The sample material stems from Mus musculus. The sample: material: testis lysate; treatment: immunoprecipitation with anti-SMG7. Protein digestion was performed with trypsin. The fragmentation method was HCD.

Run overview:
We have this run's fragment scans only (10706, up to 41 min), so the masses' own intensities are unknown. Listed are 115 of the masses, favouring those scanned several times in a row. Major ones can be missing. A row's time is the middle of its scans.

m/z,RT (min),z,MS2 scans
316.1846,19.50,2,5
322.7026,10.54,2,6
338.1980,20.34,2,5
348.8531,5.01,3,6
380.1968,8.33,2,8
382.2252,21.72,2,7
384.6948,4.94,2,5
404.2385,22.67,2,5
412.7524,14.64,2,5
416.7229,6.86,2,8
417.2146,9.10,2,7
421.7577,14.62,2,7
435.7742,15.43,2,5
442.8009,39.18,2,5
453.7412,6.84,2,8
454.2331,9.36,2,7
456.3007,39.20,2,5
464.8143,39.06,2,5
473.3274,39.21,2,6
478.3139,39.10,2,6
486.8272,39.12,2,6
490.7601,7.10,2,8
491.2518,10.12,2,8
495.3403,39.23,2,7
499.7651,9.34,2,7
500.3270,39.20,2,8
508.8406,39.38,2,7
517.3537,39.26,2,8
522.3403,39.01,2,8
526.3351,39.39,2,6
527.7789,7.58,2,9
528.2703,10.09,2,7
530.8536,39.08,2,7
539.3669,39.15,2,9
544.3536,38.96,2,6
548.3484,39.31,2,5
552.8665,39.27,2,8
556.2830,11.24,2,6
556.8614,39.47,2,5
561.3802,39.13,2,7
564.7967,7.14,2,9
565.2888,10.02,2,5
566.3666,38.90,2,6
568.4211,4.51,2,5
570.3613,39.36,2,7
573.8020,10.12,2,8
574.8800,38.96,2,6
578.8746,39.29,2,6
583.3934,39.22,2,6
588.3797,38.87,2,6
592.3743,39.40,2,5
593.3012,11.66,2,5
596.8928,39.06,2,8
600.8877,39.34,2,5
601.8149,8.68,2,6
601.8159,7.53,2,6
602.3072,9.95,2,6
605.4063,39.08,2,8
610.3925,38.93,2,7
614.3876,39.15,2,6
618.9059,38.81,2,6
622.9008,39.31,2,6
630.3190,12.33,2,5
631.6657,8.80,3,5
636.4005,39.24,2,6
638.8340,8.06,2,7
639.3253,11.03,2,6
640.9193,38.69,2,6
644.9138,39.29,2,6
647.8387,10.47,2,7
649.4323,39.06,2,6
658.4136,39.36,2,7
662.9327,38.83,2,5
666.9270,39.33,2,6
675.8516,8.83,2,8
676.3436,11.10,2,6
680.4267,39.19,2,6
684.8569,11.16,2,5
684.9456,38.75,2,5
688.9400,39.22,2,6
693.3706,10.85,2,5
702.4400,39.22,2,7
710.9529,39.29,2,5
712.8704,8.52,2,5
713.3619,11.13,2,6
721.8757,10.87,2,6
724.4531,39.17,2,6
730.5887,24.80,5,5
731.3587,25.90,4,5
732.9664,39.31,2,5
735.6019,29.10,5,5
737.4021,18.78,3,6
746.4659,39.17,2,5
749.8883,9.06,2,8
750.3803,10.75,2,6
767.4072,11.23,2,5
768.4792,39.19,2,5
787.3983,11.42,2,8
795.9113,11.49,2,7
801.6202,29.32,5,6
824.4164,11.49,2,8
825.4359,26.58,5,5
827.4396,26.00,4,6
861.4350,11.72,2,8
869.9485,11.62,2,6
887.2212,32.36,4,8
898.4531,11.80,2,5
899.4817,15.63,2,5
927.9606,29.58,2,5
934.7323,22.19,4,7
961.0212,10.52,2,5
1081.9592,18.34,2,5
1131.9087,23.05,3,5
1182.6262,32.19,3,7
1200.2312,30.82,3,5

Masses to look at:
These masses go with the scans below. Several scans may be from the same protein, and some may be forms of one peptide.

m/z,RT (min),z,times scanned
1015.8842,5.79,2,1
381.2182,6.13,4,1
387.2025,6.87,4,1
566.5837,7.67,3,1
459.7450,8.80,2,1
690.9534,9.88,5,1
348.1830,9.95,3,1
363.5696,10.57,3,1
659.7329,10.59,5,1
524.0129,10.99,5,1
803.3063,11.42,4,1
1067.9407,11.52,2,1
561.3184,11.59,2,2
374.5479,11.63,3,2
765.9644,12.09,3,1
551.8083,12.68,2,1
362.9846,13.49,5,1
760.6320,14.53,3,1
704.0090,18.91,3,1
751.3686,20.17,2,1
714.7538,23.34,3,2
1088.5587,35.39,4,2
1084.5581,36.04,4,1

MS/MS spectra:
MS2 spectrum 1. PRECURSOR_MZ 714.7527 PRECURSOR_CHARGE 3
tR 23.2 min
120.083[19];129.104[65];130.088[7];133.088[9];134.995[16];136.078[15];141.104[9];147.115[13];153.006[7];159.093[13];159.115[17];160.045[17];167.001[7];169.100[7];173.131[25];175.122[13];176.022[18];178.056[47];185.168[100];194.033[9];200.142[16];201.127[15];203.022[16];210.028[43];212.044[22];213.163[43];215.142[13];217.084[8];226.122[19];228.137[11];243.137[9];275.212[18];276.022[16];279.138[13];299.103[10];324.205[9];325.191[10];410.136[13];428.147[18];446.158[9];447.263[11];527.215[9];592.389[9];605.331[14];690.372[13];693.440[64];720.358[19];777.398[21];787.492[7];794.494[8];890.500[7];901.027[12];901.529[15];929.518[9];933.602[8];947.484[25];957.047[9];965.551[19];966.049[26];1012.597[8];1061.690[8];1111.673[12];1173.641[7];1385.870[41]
Peptide call: VLEDNSVPQVKDIIFAVKK - 90%
Source protein: Pyruvate dehydrogenase E1 component subunit beta, mitochondrial (Pdhb, Q9D051)
Fragment ions: 120.083 = immonium F | 129.104 = y1-H2O | 130.088 = y1-NH3 | 147.115 = y1 | 185.168 = a2 | 213.163 = b2 | 275.212 = y2 | 325.191 = VPQ internal | 446.158 = EDNS internal | 592.389 = y5 | 605.331 = b11++ | 693.440 = y12++ | 901.027 = y16++ | 901.529 = y16++ isotope | 965.551 = y17++ | 966.049 = y17++ isotope | 1061.690 = y9 | 1385.870 = y12

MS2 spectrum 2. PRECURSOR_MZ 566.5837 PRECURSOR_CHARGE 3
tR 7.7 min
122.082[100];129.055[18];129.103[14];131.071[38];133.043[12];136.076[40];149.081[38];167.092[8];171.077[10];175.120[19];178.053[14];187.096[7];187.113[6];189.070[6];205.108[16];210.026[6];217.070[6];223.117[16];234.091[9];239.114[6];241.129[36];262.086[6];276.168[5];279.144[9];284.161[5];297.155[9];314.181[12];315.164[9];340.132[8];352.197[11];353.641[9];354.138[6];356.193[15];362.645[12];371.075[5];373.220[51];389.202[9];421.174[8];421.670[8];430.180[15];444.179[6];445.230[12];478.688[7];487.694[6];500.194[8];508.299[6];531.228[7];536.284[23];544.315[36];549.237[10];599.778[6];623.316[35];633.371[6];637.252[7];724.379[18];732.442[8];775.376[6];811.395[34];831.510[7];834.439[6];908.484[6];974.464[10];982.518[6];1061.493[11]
Peptide call: C(cam)TTHHSYSTSYPTR - 99%
Source protein: Coiled-coil domain-containing protein 54 (Ccdc54, Q9DAL3)
Fragment ions: 133.043 = a1 | 136.076 = immonium Y | 175.120 = y1 | 187.113 = y3++ | 234.091 = a2 | 262.086 = b2 | 276.168 = y2 | 353.641 = b6-H2O++ | 356.193 = y3-NH3 | 362.645 = b6++ | 373.220 = y3 | 444.179 = b7++ | 478.688 = b8-H2O++ | 487.694 = b8++ | 500.194 = b4 | 536.284 = y4 | 599.778 = y10++ | 623.316 = y5 | 637.252 = b5 | 811.395 = y7 | 974.464 = y8 | 1061.493 = y9

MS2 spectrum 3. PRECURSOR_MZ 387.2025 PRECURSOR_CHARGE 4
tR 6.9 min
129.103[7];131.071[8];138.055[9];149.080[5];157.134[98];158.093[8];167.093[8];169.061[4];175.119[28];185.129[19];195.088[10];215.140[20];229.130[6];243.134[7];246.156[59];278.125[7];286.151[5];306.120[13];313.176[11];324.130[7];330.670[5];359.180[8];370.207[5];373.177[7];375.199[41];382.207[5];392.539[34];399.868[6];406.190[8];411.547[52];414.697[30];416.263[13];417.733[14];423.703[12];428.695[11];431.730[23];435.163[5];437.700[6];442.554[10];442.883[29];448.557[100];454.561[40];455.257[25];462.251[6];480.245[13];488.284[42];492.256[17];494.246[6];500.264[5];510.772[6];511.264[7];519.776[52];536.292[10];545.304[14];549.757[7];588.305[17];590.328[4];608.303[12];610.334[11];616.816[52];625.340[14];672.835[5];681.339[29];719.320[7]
Peptide call: ALEGHERQHLEAR - 99%
Source protein: E3 ubiquitin-protein ligase synoviolin (Syvn1, Q9DBY1)
Fragment ions: 157.134 = a2 | 158.093 = y1-NH3 | 167.093 = GH-CO internal | 175.119 = y1 | 185.129 = b2 | 195.088 = GH internal | 215.140 = LE-CO internal | 229.130 = y2-NH3 | 243.134 = LE internal | 246.156 = y2 | 286.151 = ER internal | 306.120 = EGH-H2O internal | 313.176 = y5++ | 324.130 = EGH internal | 375.199 = y3 | 392.539 = y9+++ | 411.547 = y10+++ | 454.561 = y11+++ | 455.257 = y7++ | 488.284 = y4 | 492.256 = y12+++ | 510.772 = y8-H2O++ | 511.264 = y8-NH3++ | 519.776 = y8++ | 588.305 = y9++ | 608.303 = y10-NH3++ | 616.816 = y10++ | 625.340 = y5 | 681.339 = y11++

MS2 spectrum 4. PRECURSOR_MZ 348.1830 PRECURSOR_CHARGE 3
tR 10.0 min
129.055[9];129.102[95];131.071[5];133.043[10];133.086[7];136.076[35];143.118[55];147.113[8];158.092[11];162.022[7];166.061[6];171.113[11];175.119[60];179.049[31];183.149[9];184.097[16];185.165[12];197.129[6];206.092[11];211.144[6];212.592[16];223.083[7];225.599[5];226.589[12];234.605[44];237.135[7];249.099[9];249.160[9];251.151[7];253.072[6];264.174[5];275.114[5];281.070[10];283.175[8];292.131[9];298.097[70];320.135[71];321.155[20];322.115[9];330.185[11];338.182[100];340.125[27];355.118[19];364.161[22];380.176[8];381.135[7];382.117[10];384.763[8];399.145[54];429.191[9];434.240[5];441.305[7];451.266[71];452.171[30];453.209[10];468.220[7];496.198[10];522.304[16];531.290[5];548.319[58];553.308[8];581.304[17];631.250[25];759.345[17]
Peptide call: AVLKSDHLC(cam) - 90%
Source protein: Deleted in azoospermia-like (Dazl, Q64368)
Fragment ions: 133.043 = immonium C(cam) | 143.118 = a2 | 171.113 = b2 | 179.049 = y1 | 292.131 = y2 | 380.176 = y6++ | 429.191 = y3 | 631.250 = y5 | 759.345 = y6
Likely co-fragmented peptide: C(cam)HTPPLYR [z=3] - 175.119 = y1 | 298.097 = b2 | 338.182 = y2 | 399.145 = b3 | 451.266 = y3 | 496.198 = b4 | 548.319 = y4

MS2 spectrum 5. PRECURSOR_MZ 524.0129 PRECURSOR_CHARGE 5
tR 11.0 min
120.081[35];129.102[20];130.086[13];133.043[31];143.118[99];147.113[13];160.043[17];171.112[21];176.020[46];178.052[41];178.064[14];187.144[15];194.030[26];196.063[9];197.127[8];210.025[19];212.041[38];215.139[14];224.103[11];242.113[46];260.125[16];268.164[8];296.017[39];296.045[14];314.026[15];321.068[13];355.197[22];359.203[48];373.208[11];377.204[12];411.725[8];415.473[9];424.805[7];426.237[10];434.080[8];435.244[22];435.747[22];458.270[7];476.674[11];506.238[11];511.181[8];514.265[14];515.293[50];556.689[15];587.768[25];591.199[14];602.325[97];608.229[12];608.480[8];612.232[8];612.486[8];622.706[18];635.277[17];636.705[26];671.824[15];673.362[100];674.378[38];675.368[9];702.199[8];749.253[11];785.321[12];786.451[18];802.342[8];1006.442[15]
Peptide call: AVC(cam)C(cam)EDHIHC(cam)C(cam)PAGFQC(cam)HTEK - 90%
Source protein: Progranulin (Grn, P28798)
Fragment ions: 120.081 = immonium F | 129.102 = y1-H2O | 130.086 = y1-NH3 | 133.043 = immonium C(cam) | 143.118 = a2 | 147.113 = y1 | 171.112 = b2 | 377.204 = y3 | 514.265 = y4 | 587.768 = y10++ | 785.321 = y6-NH3 | 802.342 = y6 | 1006.442 = y8
Likely co-fragmented peptide: ASTLASGVPSR [z=2] - 260.125 = b3 | 359.203 = y3 | 373.208 = b4 | 458.270 = y4 | 515.293 = y5 | 602.325 = y6 | 673.362 = y7 | 786.451 = y8

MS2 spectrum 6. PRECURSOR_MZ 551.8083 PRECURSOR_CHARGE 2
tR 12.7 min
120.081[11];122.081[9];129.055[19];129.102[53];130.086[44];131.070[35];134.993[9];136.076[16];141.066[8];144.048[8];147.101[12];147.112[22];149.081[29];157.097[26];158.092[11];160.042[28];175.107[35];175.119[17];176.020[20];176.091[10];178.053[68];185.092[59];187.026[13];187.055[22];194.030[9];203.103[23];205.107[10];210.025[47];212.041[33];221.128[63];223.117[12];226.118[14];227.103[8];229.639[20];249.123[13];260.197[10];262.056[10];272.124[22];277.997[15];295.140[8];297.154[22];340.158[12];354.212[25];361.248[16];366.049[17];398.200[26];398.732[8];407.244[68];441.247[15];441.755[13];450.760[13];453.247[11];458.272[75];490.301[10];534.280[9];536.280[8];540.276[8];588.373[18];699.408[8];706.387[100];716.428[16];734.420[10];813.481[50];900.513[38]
Peptide call: TTSPQNITLK - 99%
Source protein: Coiled-coil domain-containing protein 54 (Ccdc54, Q9DAL3)
Fragment ions: 129.102 = y1-H2O | 130.086 = y1-NH3 | 147.112 = y1 | 175.107 = a2 | 185.092 = b2-H2O | 203.103 = b2 | 260.197 = y2 | 272.124 = b3-H2O | 361.248 = y3 | 398.732 = y7-NH3++ | 407.244 = y7++ | 441.755 = y8-H2O++ | 450.760 = y8++ | 453.247 = PQNI internal | 588.373 = y5 | 699.408 = y6-NH3 | 716.428 = y6 | 813.481 = y7 | 900.513 = y8

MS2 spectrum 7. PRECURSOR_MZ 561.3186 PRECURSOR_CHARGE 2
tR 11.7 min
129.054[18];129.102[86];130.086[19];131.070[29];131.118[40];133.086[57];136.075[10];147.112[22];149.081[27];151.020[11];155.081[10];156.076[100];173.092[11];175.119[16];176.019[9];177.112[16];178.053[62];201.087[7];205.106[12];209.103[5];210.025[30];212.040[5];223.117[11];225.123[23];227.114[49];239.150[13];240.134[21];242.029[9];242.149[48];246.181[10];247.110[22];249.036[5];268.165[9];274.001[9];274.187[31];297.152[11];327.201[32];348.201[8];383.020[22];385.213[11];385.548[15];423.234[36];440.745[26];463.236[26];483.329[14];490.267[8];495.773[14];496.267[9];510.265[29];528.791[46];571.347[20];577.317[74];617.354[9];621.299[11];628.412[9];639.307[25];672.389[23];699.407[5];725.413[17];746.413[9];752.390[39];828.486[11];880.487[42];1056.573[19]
Peptide call: LQKLESPVAH - 99%
Source protein: E3 ubiquitin-protein ligase synoviolin (Syvn1, Q9DBY1)
Fragment ions: 156.076 = y1 | 209.103 = y2-H2O | 225.123 = b2-NH3 | 227.114 = y2 | 242.149 = b2 | 268.165 = PVA internal | 423.234 = y4 | 440.745 = y8++ | 483.329 = b4 | 495.773 = y9-H2O++ | 496.267 = y9-NH3++ | 510.265 = y5 | 621.299 = y6-H2O | 639.307 = y6 | 699.407 = b6 | 752.390 = y7 | 880.487 = y8

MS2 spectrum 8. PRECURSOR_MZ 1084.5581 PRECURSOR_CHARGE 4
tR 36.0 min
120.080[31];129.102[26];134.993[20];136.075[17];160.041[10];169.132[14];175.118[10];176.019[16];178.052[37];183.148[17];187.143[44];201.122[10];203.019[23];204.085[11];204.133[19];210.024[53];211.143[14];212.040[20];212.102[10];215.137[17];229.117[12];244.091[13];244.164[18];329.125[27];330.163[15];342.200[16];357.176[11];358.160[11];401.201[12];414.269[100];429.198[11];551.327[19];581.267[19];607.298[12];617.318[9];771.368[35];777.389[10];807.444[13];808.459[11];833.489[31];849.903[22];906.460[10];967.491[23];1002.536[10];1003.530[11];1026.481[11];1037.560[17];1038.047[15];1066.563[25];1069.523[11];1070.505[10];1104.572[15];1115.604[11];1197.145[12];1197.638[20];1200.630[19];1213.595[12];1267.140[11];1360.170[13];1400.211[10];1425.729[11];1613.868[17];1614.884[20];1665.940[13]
Peptide call: SAIRDNNPVVM(ox)LENELMYGVAFELPAEAQSKDFLIPIGK - 90%
Source protein: Pyruvate dehydrogenase E1 component subunit beta, mitochondrial (Pdhb, Q9D051)
Fragment ions: 120.080 = immonium F | 129.102 = y1-H2O | 136.075 = immonium Y | 204.133 = y2 | 244.164 = a3 | 357.176 = LEN internal | 414.269 = y4 | 607.298 = b11++ | 771.368 = b7 | 807.444 = y15++ | 849.903 = b15++ | 967.491 = b9 | 1037.560 = y19++ | 1066.563 = b10 | 1115.604 = y21++ | 1197.145 = y22++ | 1197.638 = y22++ isotope | 1213.595 = b11 | 1613.868 = y15 | 1614.884 = y15 isotope

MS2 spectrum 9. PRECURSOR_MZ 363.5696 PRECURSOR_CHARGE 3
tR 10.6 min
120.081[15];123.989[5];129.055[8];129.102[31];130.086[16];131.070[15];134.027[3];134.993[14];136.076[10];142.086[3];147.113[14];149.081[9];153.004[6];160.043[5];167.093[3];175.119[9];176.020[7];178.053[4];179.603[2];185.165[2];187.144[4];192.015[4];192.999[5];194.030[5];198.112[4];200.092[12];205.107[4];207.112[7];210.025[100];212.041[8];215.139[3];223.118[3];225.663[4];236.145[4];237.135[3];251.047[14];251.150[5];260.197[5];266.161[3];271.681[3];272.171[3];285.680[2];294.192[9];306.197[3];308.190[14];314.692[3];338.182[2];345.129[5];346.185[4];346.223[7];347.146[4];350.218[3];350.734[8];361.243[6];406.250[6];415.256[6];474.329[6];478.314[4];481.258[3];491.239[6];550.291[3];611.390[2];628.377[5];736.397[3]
Peptide call: HKLVHLTLK - 99%
Source protein: Unconventional myosin-VIIa (Myo7a, P97479)
Fragment ions: 129.102 = y1-H2O | 130.086 = y1-NH3 | 147.113 = y1 | 260.197 = y2 | 266.161 = b2 | 306.197 = y5++ | 308.190 = b5++ | 361.243 = y3 | 406.250 = b7-H2O++ | 415.256 = b7++ | 474.329 = y4 | 478.314 = b4 | 611.390 = y5

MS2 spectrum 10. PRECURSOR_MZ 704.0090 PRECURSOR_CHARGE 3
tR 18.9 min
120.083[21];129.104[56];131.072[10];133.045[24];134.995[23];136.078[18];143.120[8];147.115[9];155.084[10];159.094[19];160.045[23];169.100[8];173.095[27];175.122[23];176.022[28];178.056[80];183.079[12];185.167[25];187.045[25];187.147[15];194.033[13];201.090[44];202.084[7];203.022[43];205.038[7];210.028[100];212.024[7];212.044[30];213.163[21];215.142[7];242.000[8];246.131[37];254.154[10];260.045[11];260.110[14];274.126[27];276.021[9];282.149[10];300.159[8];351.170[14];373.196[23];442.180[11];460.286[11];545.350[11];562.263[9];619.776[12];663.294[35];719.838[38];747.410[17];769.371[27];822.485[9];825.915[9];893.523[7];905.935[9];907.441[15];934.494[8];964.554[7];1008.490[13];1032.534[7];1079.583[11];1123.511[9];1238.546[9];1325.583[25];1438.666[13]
Peptide call: EAVC(cam)IVLSDDTC(cam)SDEKIR - 90%
Source protein: Transitional endoplasmic reticulum ATPase (Vcp, Q01853)
Fragment ions: 133.045 = immonium C(cam) | 173.095 = a2 | 175.122 = y1 | 183.079 = b2-H2O | 201.090 = b2 | 282.149 = b3-H2O | 300.159 = b3 | 373.196 = VC(cam)I internal | 442.180 = b4-H2O | 545.350 = y4 | 562.263 = y9++ | 619.776 = y10++ | 663.294 = y11++ | 719.838 = y12++ | 747.410 = y6 | 769.371 = y13++ | 825.915 = y14++ | 905.935 = y15++ | 907.441 = y7 | 1008.490 = y8 | 1123.511 = y9 | 1238.546 = y10 | 1325.583 = y11 | 1438.666 = y12

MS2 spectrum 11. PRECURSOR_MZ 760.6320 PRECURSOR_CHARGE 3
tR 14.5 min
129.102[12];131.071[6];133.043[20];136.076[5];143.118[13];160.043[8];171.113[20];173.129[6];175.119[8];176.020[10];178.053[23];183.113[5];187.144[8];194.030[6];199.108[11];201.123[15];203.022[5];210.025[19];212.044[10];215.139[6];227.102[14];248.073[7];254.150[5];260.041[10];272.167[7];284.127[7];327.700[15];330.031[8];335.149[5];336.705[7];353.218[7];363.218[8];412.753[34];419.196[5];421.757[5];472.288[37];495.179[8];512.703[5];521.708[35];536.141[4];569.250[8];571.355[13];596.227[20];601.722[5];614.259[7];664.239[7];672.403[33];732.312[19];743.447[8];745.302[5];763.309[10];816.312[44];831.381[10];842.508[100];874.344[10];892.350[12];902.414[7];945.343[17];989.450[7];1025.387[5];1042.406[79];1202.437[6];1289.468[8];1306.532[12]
Peptide call: EVKC(cam)DMEVSC(cam)PEGYTC(cam)C(cam)R - 99%
Source protein: Progranulin (Grn, P28798)
Fragment ions: 133.043 = immonium C(cam) | 136.076 = immonium Y | 175.119 = y1 | 201.123 = a2 | 335.149 = y2 | 495.179 = y3 | 512.703 = y8-H2O++ | 521.708 = y8++ | 596.227 = y4 | 601.722 = y9++ | 614.259 = b5-H2O | 745.302 = b6-H2O | 763.309 = b6 | 816.312 = y6 | 874.344 = b7-H2O | 892.350 = b7 | 1025.387 = y8-NH3 | 1042.406 = y8 | 1202.437 = y9 | 1289.468 = y10
Likely co-fragmented peptide: LTSDDSAVYYC(cam)AR [z=2] - 215.139 = b2 | 569.250 = y4 | 732.312 = y5 | 831.381 = y6 | 902.414 = y7 | 989.450 = y8 | 1306.532 = y11

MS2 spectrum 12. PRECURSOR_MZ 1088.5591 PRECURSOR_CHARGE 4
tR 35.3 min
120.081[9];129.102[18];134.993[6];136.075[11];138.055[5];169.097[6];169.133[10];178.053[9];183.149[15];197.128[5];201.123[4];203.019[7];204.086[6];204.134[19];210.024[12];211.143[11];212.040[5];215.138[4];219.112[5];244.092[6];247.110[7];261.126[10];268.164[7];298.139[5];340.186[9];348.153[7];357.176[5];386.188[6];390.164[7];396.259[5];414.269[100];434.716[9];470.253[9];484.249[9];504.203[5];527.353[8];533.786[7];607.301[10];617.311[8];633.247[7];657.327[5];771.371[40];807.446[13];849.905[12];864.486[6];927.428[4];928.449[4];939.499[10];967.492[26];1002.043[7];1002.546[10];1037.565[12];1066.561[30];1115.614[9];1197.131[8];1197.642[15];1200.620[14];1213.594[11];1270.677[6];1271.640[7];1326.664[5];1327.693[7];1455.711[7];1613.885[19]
Relative to scan 8, the neutral mass is about 16.00 Da heavier. The peaks in common include that scan's b15++, y2, y4, y15, y15++, y19++, y21++ and y22++.
Peptide call: SAIRDNNPVVM(ox)LENELM(ox)YGVAFELPAEAQSKDFLIPIGK - 90%
Source protein: Pyruvate dehydrogenase E1 component subunit beta, mitochondrial (Pdhb, Q9D051)
Fragment ions: 120.081 = immonium F | 129.102 = y1-H2O | 136.075 = immonium Y | 169.097 = PA internal | 169.133 = PV-CO internal | 183.149 = LP-CO internal | 197.128 = PV internal | 204.134 = y2 | 211.143 = LP internal | 219.112 = AF internal | 244.092 = EN internal | 247.110 = VM(ox) internal | 261.126 = M(ox)L internal | 268.164 = PIG internal | 298.139 = PAE internal | 340.186 = ELP internal | 348.153 = AFE internal | 357.176 = LEN internal | 386.188 = b7++ | 396.259 = y4-H2O | 414.269 = y4 | 434.716 = b8++ | 484.249 = b9++ | 527.353 = y5 | 533.786 = b10++ | 607.301 = b11++ | 657.327 = b6 | 771.371 = b7 | 807.446 = y15++ | 849.905 = b15++ | 939.499 = a9 | 967.492 = b9 | 1002.043 = y18++ | 1002.546 = y18++ isotope | 1037.565 = y19++ | 1066.561 = b10 | 1115.614 = y21++ | 1197.131 = y22++ | 1197.642 = y22++ isotope | 1213.594 = b11 | 1455.711 = b13 | 1613.885 = y15

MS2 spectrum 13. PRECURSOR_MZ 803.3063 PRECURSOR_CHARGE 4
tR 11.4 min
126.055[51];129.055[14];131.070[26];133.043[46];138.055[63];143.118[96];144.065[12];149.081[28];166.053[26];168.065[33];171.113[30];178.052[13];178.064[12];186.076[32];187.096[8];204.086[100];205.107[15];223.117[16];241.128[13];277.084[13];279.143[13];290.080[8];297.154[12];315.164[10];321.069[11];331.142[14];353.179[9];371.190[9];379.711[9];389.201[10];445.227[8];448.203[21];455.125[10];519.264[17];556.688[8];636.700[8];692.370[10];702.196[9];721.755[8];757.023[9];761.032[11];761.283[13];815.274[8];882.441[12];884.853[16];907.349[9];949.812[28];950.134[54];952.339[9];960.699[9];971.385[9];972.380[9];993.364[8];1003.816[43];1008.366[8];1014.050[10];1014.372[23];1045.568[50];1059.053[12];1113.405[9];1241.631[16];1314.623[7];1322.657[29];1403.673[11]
Compared with scan 5, this peptide measures about 594.17 Da heavier. Recurring here: scan 5's b2. Shifted by that mass, divided by the ion's charge: that scan's y3 to 971.385 (y8 here), y10++ to 884.853 (y15++ here).
Peptide call: AVC(cam)C(cam)EDHIHC(cam)C(cam)PAGFQC(cam)HTEKGTC(cam)EM(ox) - 90%
Source protein: Progranulin (Grn, P28798)
Fragment ions: 133.043 = immonium C(cam) | 143.118 = a2 | 166.053 = y1 | 171.113 = b2 | 277.084 = y2-H2O | 297.154 = EKG-H2O internal | 315.164 = EKG internal | 331.142 = b3 | 455.125 = y3 | 721.755 = b11++ | 761.283 = b12-H2O++ | 884.853 = y15++ | 907.349 = y22+++ | 960.699 = y23+++ | 971.385 = y8 | 972.380 = y8 isotope | 1113.405 = y18++

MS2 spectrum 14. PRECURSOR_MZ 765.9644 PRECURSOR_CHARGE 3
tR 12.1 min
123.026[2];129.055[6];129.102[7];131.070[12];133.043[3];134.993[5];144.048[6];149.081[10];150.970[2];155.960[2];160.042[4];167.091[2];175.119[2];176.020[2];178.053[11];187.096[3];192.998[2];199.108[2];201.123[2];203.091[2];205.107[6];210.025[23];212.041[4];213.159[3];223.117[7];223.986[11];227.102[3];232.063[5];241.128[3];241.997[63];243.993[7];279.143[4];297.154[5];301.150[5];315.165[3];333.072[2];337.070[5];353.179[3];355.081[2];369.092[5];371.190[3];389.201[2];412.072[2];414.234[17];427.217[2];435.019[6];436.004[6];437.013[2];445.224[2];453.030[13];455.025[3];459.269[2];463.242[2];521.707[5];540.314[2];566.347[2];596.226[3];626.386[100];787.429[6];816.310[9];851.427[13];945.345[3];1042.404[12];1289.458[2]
Relative to scan 11, this peptide measures about 16.00 Da heavier. Recurring here: that scan's y1, y4, y6, y8, y8++ and y10.
Peptide call: EVKC(cam)DM(ox)EVSC(cam)PEGYTC(cam)C(cam)R - 90%
Source protein: Progranulin (Grn, P28798)
Fragment ions: 133.043 = immonium C(cam) | 175.119 = y1 | 201.123 = a2 | 521.707 = y8++ | 596.226 = y4 | 816.310 = y6 | 945.345 = y7 | 1042.404 = y8 | 1289.458 = y10

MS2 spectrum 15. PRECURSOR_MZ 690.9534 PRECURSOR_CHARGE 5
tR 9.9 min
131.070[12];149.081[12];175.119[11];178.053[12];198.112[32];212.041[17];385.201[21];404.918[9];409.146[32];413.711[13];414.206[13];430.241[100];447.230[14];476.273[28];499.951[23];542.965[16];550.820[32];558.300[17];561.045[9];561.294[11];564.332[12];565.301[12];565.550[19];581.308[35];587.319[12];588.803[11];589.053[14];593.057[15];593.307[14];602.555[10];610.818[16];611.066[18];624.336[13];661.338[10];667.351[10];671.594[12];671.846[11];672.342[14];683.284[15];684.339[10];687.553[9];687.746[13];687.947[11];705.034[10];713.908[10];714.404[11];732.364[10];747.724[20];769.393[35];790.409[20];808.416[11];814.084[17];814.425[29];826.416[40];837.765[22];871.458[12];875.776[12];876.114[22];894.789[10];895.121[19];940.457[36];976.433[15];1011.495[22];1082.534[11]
Peptide call: RGPARPRPAPAIGEAEDKENQQAANGPNQPSAR - 99%
Source protein: Y-box-binding protein 3 (Ybx3, Q9JKB3)
Fragment ions: 175.119 = y1 | 385.201 = y7++ | 413.711 = y8++ | 430.241 = y4 | 476.273 = b14+++ | 499.951 = b15+++ | 542.965 = b16+++ | 558.300 = y5 | 564.332 = b11++ | 581.308 = b17+++ | 672.342 = y6 | 687.553 = parent-NH3^5 | 705.034 = b20+++ | 713.908 = b14++ | 714.404 = b14++ isotope | 747.724 = b21+++ | 769.393 = y7 | 790.409 = b22+++ | 814.084 = b23+++ | 814.425 = b23+++ isotope | 826.416 = y8 | 837.765 = b24+++ | 871.458 = b17++ | 875.776 = b25+++ | 876.114 = b25+++ isotope | 894.789 = b26+++ | 895.121 = b26+++ isotope | 940.457 = y9 | 1011.495 = y10 | 1082.534 = y11

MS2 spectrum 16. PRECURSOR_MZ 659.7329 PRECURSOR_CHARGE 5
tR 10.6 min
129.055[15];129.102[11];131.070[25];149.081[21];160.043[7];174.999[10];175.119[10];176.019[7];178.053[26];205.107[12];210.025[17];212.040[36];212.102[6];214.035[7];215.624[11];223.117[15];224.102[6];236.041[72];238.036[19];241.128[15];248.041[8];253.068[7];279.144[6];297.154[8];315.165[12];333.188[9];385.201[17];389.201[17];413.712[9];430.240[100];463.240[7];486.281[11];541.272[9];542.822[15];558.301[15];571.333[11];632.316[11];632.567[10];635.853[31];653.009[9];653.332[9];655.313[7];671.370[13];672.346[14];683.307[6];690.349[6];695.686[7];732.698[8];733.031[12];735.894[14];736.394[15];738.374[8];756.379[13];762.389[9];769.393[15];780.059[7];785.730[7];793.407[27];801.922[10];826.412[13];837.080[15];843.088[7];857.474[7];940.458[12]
Against scan 15, this peptide measures about 156.10 Da lighter. Shared peaks include scan 15's y4, y5, y6, y7, y7++, y8, y8++ and y9. Shifted by that mass, divided by the ion's charge: scan 15's b11++ to 486.281 (b10++ here), b14++ to 635.853 (b13++ here), b17++ to 793.407 (b16++ here), b21+++ to 695.686 (b20+++ here), b22+++ to 738.374 (b21+++ here).
Peptide call: GPARPRPAPAIGEAEDKENQQAANGPNQPSAR - 99%
Source protein: Y-box-binding protein 3 (Ybx3, Q9JKB3)
Fragment ions: 175.119 = y1 | 212.102 = PN internal | 215.624 = y4++ | 333.188 = y3 | 385.201 = y7++ | 413.712 = y8++ | 430.240 = y4 | 486.281 = b10++ | 541.272 = y5-NH3 | 542.822 = b11++ | 558.301 = y5 | 571.333 = b12++ | 635.853 = b13++ | 655.313 = y6-NH3 | 671.370 = b14++ | 672.346 = y6 | 695.686 = b20+++ | 735.894 = b15++ | 736.394 = b15++ isotope | 738.374 = b21+++ | 769.393 = y7 | 785.730 = b23+++ | 793.407 = b16++ | 826.412 = y8 | 940.458 = y9

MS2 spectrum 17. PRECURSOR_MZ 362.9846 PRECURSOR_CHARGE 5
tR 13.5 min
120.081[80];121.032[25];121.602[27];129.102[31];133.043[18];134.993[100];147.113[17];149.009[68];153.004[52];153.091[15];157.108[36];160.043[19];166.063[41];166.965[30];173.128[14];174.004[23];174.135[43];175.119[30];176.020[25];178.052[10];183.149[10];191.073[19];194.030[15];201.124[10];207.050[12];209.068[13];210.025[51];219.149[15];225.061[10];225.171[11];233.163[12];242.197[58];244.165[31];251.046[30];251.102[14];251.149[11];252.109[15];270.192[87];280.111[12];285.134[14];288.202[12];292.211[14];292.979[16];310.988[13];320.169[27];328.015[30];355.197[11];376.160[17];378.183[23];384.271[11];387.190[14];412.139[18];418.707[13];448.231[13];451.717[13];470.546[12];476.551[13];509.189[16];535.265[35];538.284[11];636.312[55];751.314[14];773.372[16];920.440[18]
Peptide call: RLPC(cam)NHIFHTSC(cam)LR - 99%
Source protein: E3 ubiquitin-protein ligase synoviolin (Syvn1, Q9DBY1)
Fragment ions: 120.081 = immonium F | 133.043 = immonium C(cam) | 157.108 = y1-H2O | 175.119 = y1 | 242.197 = a2 | 270.192 = b2 | 288.202 = y2 | 378.183 = y6-H2O++ | 387.190 = y6++ | 412.139 = C(cam)NH internal | 448.231 = y3 | 451.717 = y7-H2O++ | 509.189 = PC(cam)NH internal | 535.265 = y4 | 636.312 = y5 | 773.372 = y6 | 920.440 = y7

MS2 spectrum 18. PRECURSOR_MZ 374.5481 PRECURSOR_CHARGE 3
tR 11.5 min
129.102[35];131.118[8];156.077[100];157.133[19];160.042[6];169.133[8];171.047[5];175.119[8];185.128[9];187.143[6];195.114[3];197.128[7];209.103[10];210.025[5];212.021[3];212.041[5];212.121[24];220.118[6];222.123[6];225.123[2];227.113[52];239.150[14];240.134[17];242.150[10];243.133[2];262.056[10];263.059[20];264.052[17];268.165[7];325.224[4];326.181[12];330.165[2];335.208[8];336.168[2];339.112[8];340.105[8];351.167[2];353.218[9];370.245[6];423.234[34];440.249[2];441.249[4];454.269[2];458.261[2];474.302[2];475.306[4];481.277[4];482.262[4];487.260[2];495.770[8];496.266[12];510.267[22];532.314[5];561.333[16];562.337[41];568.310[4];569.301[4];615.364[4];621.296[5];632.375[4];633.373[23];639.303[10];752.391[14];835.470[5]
Same neutral mass as scan 7, at another charge and at about the same time. The peaks in common include that scan's b2, y1, y2, y4, y5, y6 and y7.
Peptide call: LQKLESPVAH - 99%
Source protein: E3 ubiquitin-protein ligase synoviolin (Syvn1, Q9DBY1)
Fragment ions: 156.077 = y1 | 169.133 = PV-CO internal | 197.128 = PV internal | 209.103 = y2-H2O | 212.121 = y4++ | 225.123 = b2-NH3 | 227.113 = y2 | 242.150 = b2 | 243.133 = LE internal | 268.165 = PVA internal | 326.181 = y3 | 330.165 = LES internal | 353.218 = b3-NH3 | 370.245 = b3 | 423.234 = y4 | 458.261 = KLES internal | 495.770 = y9-H2O++ | 496.266 = y9-NH3++ | 510.267 = y5 | 621.296 = y6-H2O | 639.303 = y6 | 752.391 = y7

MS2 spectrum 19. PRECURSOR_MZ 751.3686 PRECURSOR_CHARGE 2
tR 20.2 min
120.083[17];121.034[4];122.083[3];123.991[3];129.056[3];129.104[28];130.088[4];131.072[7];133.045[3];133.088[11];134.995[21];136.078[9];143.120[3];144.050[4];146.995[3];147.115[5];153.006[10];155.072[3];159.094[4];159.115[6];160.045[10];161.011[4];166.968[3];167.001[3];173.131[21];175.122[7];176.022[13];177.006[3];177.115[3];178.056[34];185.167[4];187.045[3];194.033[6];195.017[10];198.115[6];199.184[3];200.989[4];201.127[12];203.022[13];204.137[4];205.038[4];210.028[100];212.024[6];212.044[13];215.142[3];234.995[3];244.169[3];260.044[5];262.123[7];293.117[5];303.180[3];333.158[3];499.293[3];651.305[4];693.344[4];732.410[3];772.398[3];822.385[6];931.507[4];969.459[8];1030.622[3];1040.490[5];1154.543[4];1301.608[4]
Peptide call: SIFNAFENSC(cam)KGK - 90%
Source protein: Tudor domain-containing protein 6 (Tdrd6, P61407)
Fragment ions: 120.083 = immonium F | 129.104 = y1-H2O | 130.088 = y1-NH3 | 133.045 = immonium C(cam) | 147.115 = y1 | 173.131 = a2 | 201.127 = b2 | 204.137 = y2 | 651.305 = y11++ | 693.344 = y6 | 822.385 = y7 | 969.459 = y8 | 1040.490 = y9 | 1154.543 = y10 | 1301.608 = y11

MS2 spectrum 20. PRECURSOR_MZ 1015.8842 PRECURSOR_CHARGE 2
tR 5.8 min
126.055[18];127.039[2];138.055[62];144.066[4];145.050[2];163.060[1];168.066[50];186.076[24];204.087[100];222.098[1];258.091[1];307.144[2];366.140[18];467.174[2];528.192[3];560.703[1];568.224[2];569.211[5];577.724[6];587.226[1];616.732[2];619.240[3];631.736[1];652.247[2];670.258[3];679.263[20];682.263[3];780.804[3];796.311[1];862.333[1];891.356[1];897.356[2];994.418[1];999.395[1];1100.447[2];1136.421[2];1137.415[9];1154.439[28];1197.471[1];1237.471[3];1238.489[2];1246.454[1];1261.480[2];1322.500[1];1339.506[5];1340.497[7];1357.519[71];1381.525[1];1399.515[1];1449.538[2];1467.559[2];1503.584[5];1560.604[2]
Peptide call: C(cam)PTNNTC(cam)C(cam)K + an N-glycan of composition HexNAc2Hex2Fuc1 (+876.322 Da) (site open) - 90%
Source protein: Progranulin (Grn, P28798)
Fragment ions: 138.055 = HexNAc fragment oxonium | 144.066 = HexNAc fragment oxonium | 168.066 = HexNAc-2H2O oxonium | 186.076 = HexNAc-H2O oxonium | 204.087 = HexNAc oxonium | 258.091 = b2 | 307.144 = y2 | 366.140 = HexHexNAc oxonium | 467.174 = y3 | 528.192 = Hex2HexNAc oxonium | 568.224 = y4 | 577.724 = Y0++ | 587.226 = b5 | 670.258 = b6-H2O | 679.263 = Y1++ | 682.263 = y5 | 780.804 = Y2++ | 796.311 = y6 | 897.356 = y7 | 994.418 = y8 | 1154.439 = Y0 | 1357.519 = Y1 | 1503.584 = Y1+Fuc | 1560.604 = Y2

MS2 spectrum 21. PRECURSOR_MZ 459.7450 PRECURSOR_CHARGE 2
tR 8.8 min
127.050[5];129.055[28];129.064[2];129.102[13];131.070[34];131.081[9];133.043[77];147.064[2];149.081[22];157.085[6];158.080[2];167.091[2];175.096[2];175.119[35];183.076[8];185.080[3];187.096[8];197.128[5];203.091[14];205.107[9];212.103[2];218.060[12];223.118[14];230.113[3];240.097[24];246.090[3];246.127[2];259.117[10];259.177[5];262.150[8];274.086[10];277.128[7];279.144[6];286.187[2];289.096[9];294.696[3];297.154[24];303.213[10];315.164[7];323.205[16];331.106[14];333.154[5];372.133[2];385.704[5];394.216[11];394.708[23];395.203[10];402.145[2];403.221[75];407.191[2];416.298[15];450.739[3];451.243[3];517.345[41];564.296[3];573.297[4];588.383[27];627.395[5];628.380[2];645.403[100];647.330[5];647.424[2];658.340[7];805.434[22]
Peptide call: (ac)-AC(cam)GATLKR - 99%
Source protein: Akirin-2 (Akirin2, B1AXD8) (or a close relative)
Fragment ions: 129.064 = GA internal | 133.043 = immonium C(cam) | 175.119 = y1 | 212.103 = GAT-H2O internal | 218.060 = C(cam)G internal | 230.113 = GAT internal | 246.090 = a2 | 259.177 = y4++ | 274.086 = b2 | 286.187 = y2-NH3 | 289.096 = C(cam)GA internal | 294.696 = y5++ | 303.213 = y2 | 323.205 = y6++ | 331.106 = b3 | 394.216 = y7-H2O++ | 394.708 = y7-NH3++ | 402.145 = b4 | 403.221 = y7++ | 416.298 = y3 | 450.739 = parent-H2O++ | 451.243 = parent-H2O++ isotope | 517.345 = y4 | 588.383 = y5 | 627.395 = y6-H2O | 628.380 = y6-NH3 | 645.403 = y6 | 805.434 = y7

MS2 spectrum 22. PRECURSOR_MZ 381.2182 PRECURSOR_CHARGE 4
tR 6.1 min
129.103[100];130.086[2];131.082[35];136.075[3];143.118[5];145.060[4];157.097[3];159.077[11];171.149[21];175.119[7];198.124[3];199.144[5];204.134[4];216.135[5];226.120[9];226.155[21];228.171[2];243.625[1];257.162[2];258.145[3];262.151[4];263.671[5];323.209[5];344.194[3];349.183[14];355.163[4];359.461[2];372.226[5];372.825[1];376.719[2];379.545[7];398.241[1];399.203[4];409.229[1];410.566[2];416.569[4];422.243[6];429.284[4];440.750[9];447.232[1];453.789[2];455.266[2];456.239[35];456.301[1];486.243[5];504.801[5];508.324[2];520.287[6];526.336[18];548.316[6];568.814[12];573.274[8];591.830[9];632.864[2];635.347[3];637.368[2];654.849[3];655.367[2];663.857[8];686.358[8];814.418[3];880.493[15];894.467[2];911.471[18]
Peptide call: SAVKPKPQLSHSSR - 99%
Source protein: E3 ubiquitin-protein ligase RBBP6 (Rbbp6, P97868)
Fragment ions: 131.082 = a2 | 159.077 = b2 | 175.119 = y1 | 243.625 = y4++ | 258.145 = b3 | 262.151 = y2 | 323.209 = PKP internal | 349.183 = y3 | 359.461 = y13++++ | 376.719 = parent-H2O++++ | 379.545 = y10+++ | 399.203 = y7-NH3++ | 422.243 = y11+++ | 447.232 = y8-H2O++ | 455.266 = y12+++ | 456.239 = y8++ | 486.243 = y4 | 520.287 = y9++ | 568.814 = y10++ | 573.274 = y5 | 632.864 = y11++ | 686.358 = y6 | 814.418 = y7 | 911.471 = y8

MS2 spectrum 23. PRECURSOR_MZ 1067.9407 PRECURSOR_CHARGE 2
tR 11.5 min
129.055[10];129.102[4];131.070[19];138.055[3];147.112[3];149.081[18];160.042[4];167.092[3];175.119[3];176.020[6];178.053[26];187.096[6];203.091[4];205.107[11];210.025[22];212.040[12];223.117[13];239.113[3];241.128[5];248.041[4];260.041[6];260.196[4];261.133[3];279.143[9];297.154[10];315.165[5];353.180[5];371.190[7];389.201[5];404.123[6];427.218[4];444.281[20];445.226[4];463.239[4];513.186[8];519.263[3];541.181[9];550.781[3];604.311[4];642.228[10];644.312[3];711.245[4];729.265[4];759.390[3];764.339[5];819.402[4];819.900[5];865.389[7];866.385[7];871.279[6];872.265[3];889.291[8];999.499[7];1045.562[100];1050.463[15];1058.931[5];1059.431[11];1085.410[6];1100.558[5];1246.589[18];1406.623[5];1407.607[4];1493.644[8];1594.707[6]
Peptide call: C(cam)DQHTSC(cam)PVGQTC(cam)C(cam)PSLK - 99%
Source protein: Progranulin (Grn, P28798)
Fragment ions: 129.102 = y1-H2O | 147.112 = y1 | 260.196 = y2 | 404.123 = b3 | 444.281 = y4 | 513.186 = a4 | 541.181 = b4 | 604.311 = y5 | 642.228 = b5 | 711.245 = b6-H2O | 729.265 = b6 | 764.339 = y6 | 865.389 = y7 | 866.385 = y15++ | 871.279 = b7-H2O | 872.265 = b7-NH3 | 889.291 = b7 | 1050.463 = y9 | 1058.931 = parent-H2O++ | 1059.431 = parent-NH3++ | 1085.410 = b9 | 1246.589 = y11 | 1406.623 = y12 | 1493.644 = y13 | 1594.707 = y14

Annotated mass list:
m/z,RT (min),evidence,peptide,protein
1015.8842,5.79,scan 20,"C(cam)PTNNTC(cam)C(cam)K and an N-glycan of composition HexNAc2Hex2Fuc1 (+876.322 Da), position not fixed by the fragments",Grn
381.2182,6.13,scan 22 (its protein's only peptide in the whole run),SAVKPKPQLSHSSR,Rbbp6 (rests on one peptide)
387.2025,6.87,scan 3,ALEGHERQHLEAR,Syvn1
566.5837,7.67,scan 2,C(cam)TTHHSYSTSYPTR,Ccdc54
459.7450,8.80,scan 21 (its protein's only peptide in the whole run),(ac)-AC(cam)GATLKR,Akirin2 (or a close relative) (rests on one peptide)
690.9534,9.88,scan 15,RGPARPRPAPAIGEAEDKENQQAANGPNQPSAR,Ybx3
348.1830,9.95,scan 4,AVLKSDHLC(cam),Dazl
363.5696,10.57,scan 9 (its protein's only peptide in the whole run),HKLVHLTLK,Myo7a (rests on one peptide)
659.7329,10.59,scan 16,GPARPRPAPAIGEAEDKENQQAANGPNQPSAR,Ybx3
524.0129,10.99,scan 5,AVC(cam)C(cam)EDHIHC(cam)C(cam)PAGFQC(cam)HTEK,Grn
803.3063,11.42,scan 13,AVC(cam)C(cam)EDHIHC(cam)C(cam)PAGFQC(cam)HTEKGTC(cam)EM(ox),Grn
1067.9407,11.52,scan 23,C(cam)DQHTSC(cam)PVGQTC(cam)C(cam)PSLK,Grn
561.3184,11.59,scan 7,LQKLESPVAH,Syvn1
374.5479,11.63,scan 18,LQKLESPVAH,Syvn1
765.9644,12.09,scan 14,EVKC(cam)DM(ox)EVSC(cam)PEGYTC(cam)C(cam)R,Grn
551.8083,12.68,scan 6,TTSPQNITLK,Ccdc54
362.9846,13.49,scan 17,RLPC(cam)NHIFHTSC(cam)LR,Syvn1
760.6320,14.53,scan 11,EVKC(cam)DMEVSC(cam)PEGYTC(cam)C(cam)R,Grn
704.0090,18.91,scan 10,EAVC(cam)IVLSDDTC(cam)SDEKIR,Vcp
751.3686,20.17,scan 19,SIFNAFENSC(cam)KGK,Tdrd6
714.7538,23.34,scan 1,VLEDNSVPQVKDIIFAVKK,Pdhb
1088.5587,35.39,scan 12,SAIRDNNPVVM(ox)LENELM(ox)YGVAFELPAEAQSKDFLIPIGK,Pdhb
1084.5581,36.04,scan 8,SAIRDNNPVVM(ox)LENELMYGVAFELPAEAQSKDFLIPIGK,Pdhb

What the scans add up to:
- Scans 1, 8 and 12: 2 peptides of Pyruvate dehydrogenase E1 component subunit beta, mitochondrial (Pdhb, Q9D051). These scans cover residues 189-227 and 337-355 of its 359 residues.
- Scans 2 and 6: 2 peptides of Coiled-coil domain-containing protein 54 (Ccdc54, Q9DAL3). These scans cover residues 35-48 and 212-221 of its 329 residues.
- Scans 3, 7, 17 and 18: 3 peptides of E3 ubiquitin-protein ligase synoviolin (Syvn1, Q9DBY1). These scans cover residues 304-317, 485-497 and 603-612 of its 612 residues.
- Scans 5, 11, 13, 14, 20 and 23: 5 peptides of Progranulin (Grn, P28798). These scans cover residues 279-296, 310-335, 370-378 and 442-459 of its 589 residues.
- Scans 15 and 16: 2 peptides of Y-box-binding protein 3 (Ybx3, Q9JKB3). These scans cover residues 283-315 of its 361 residues.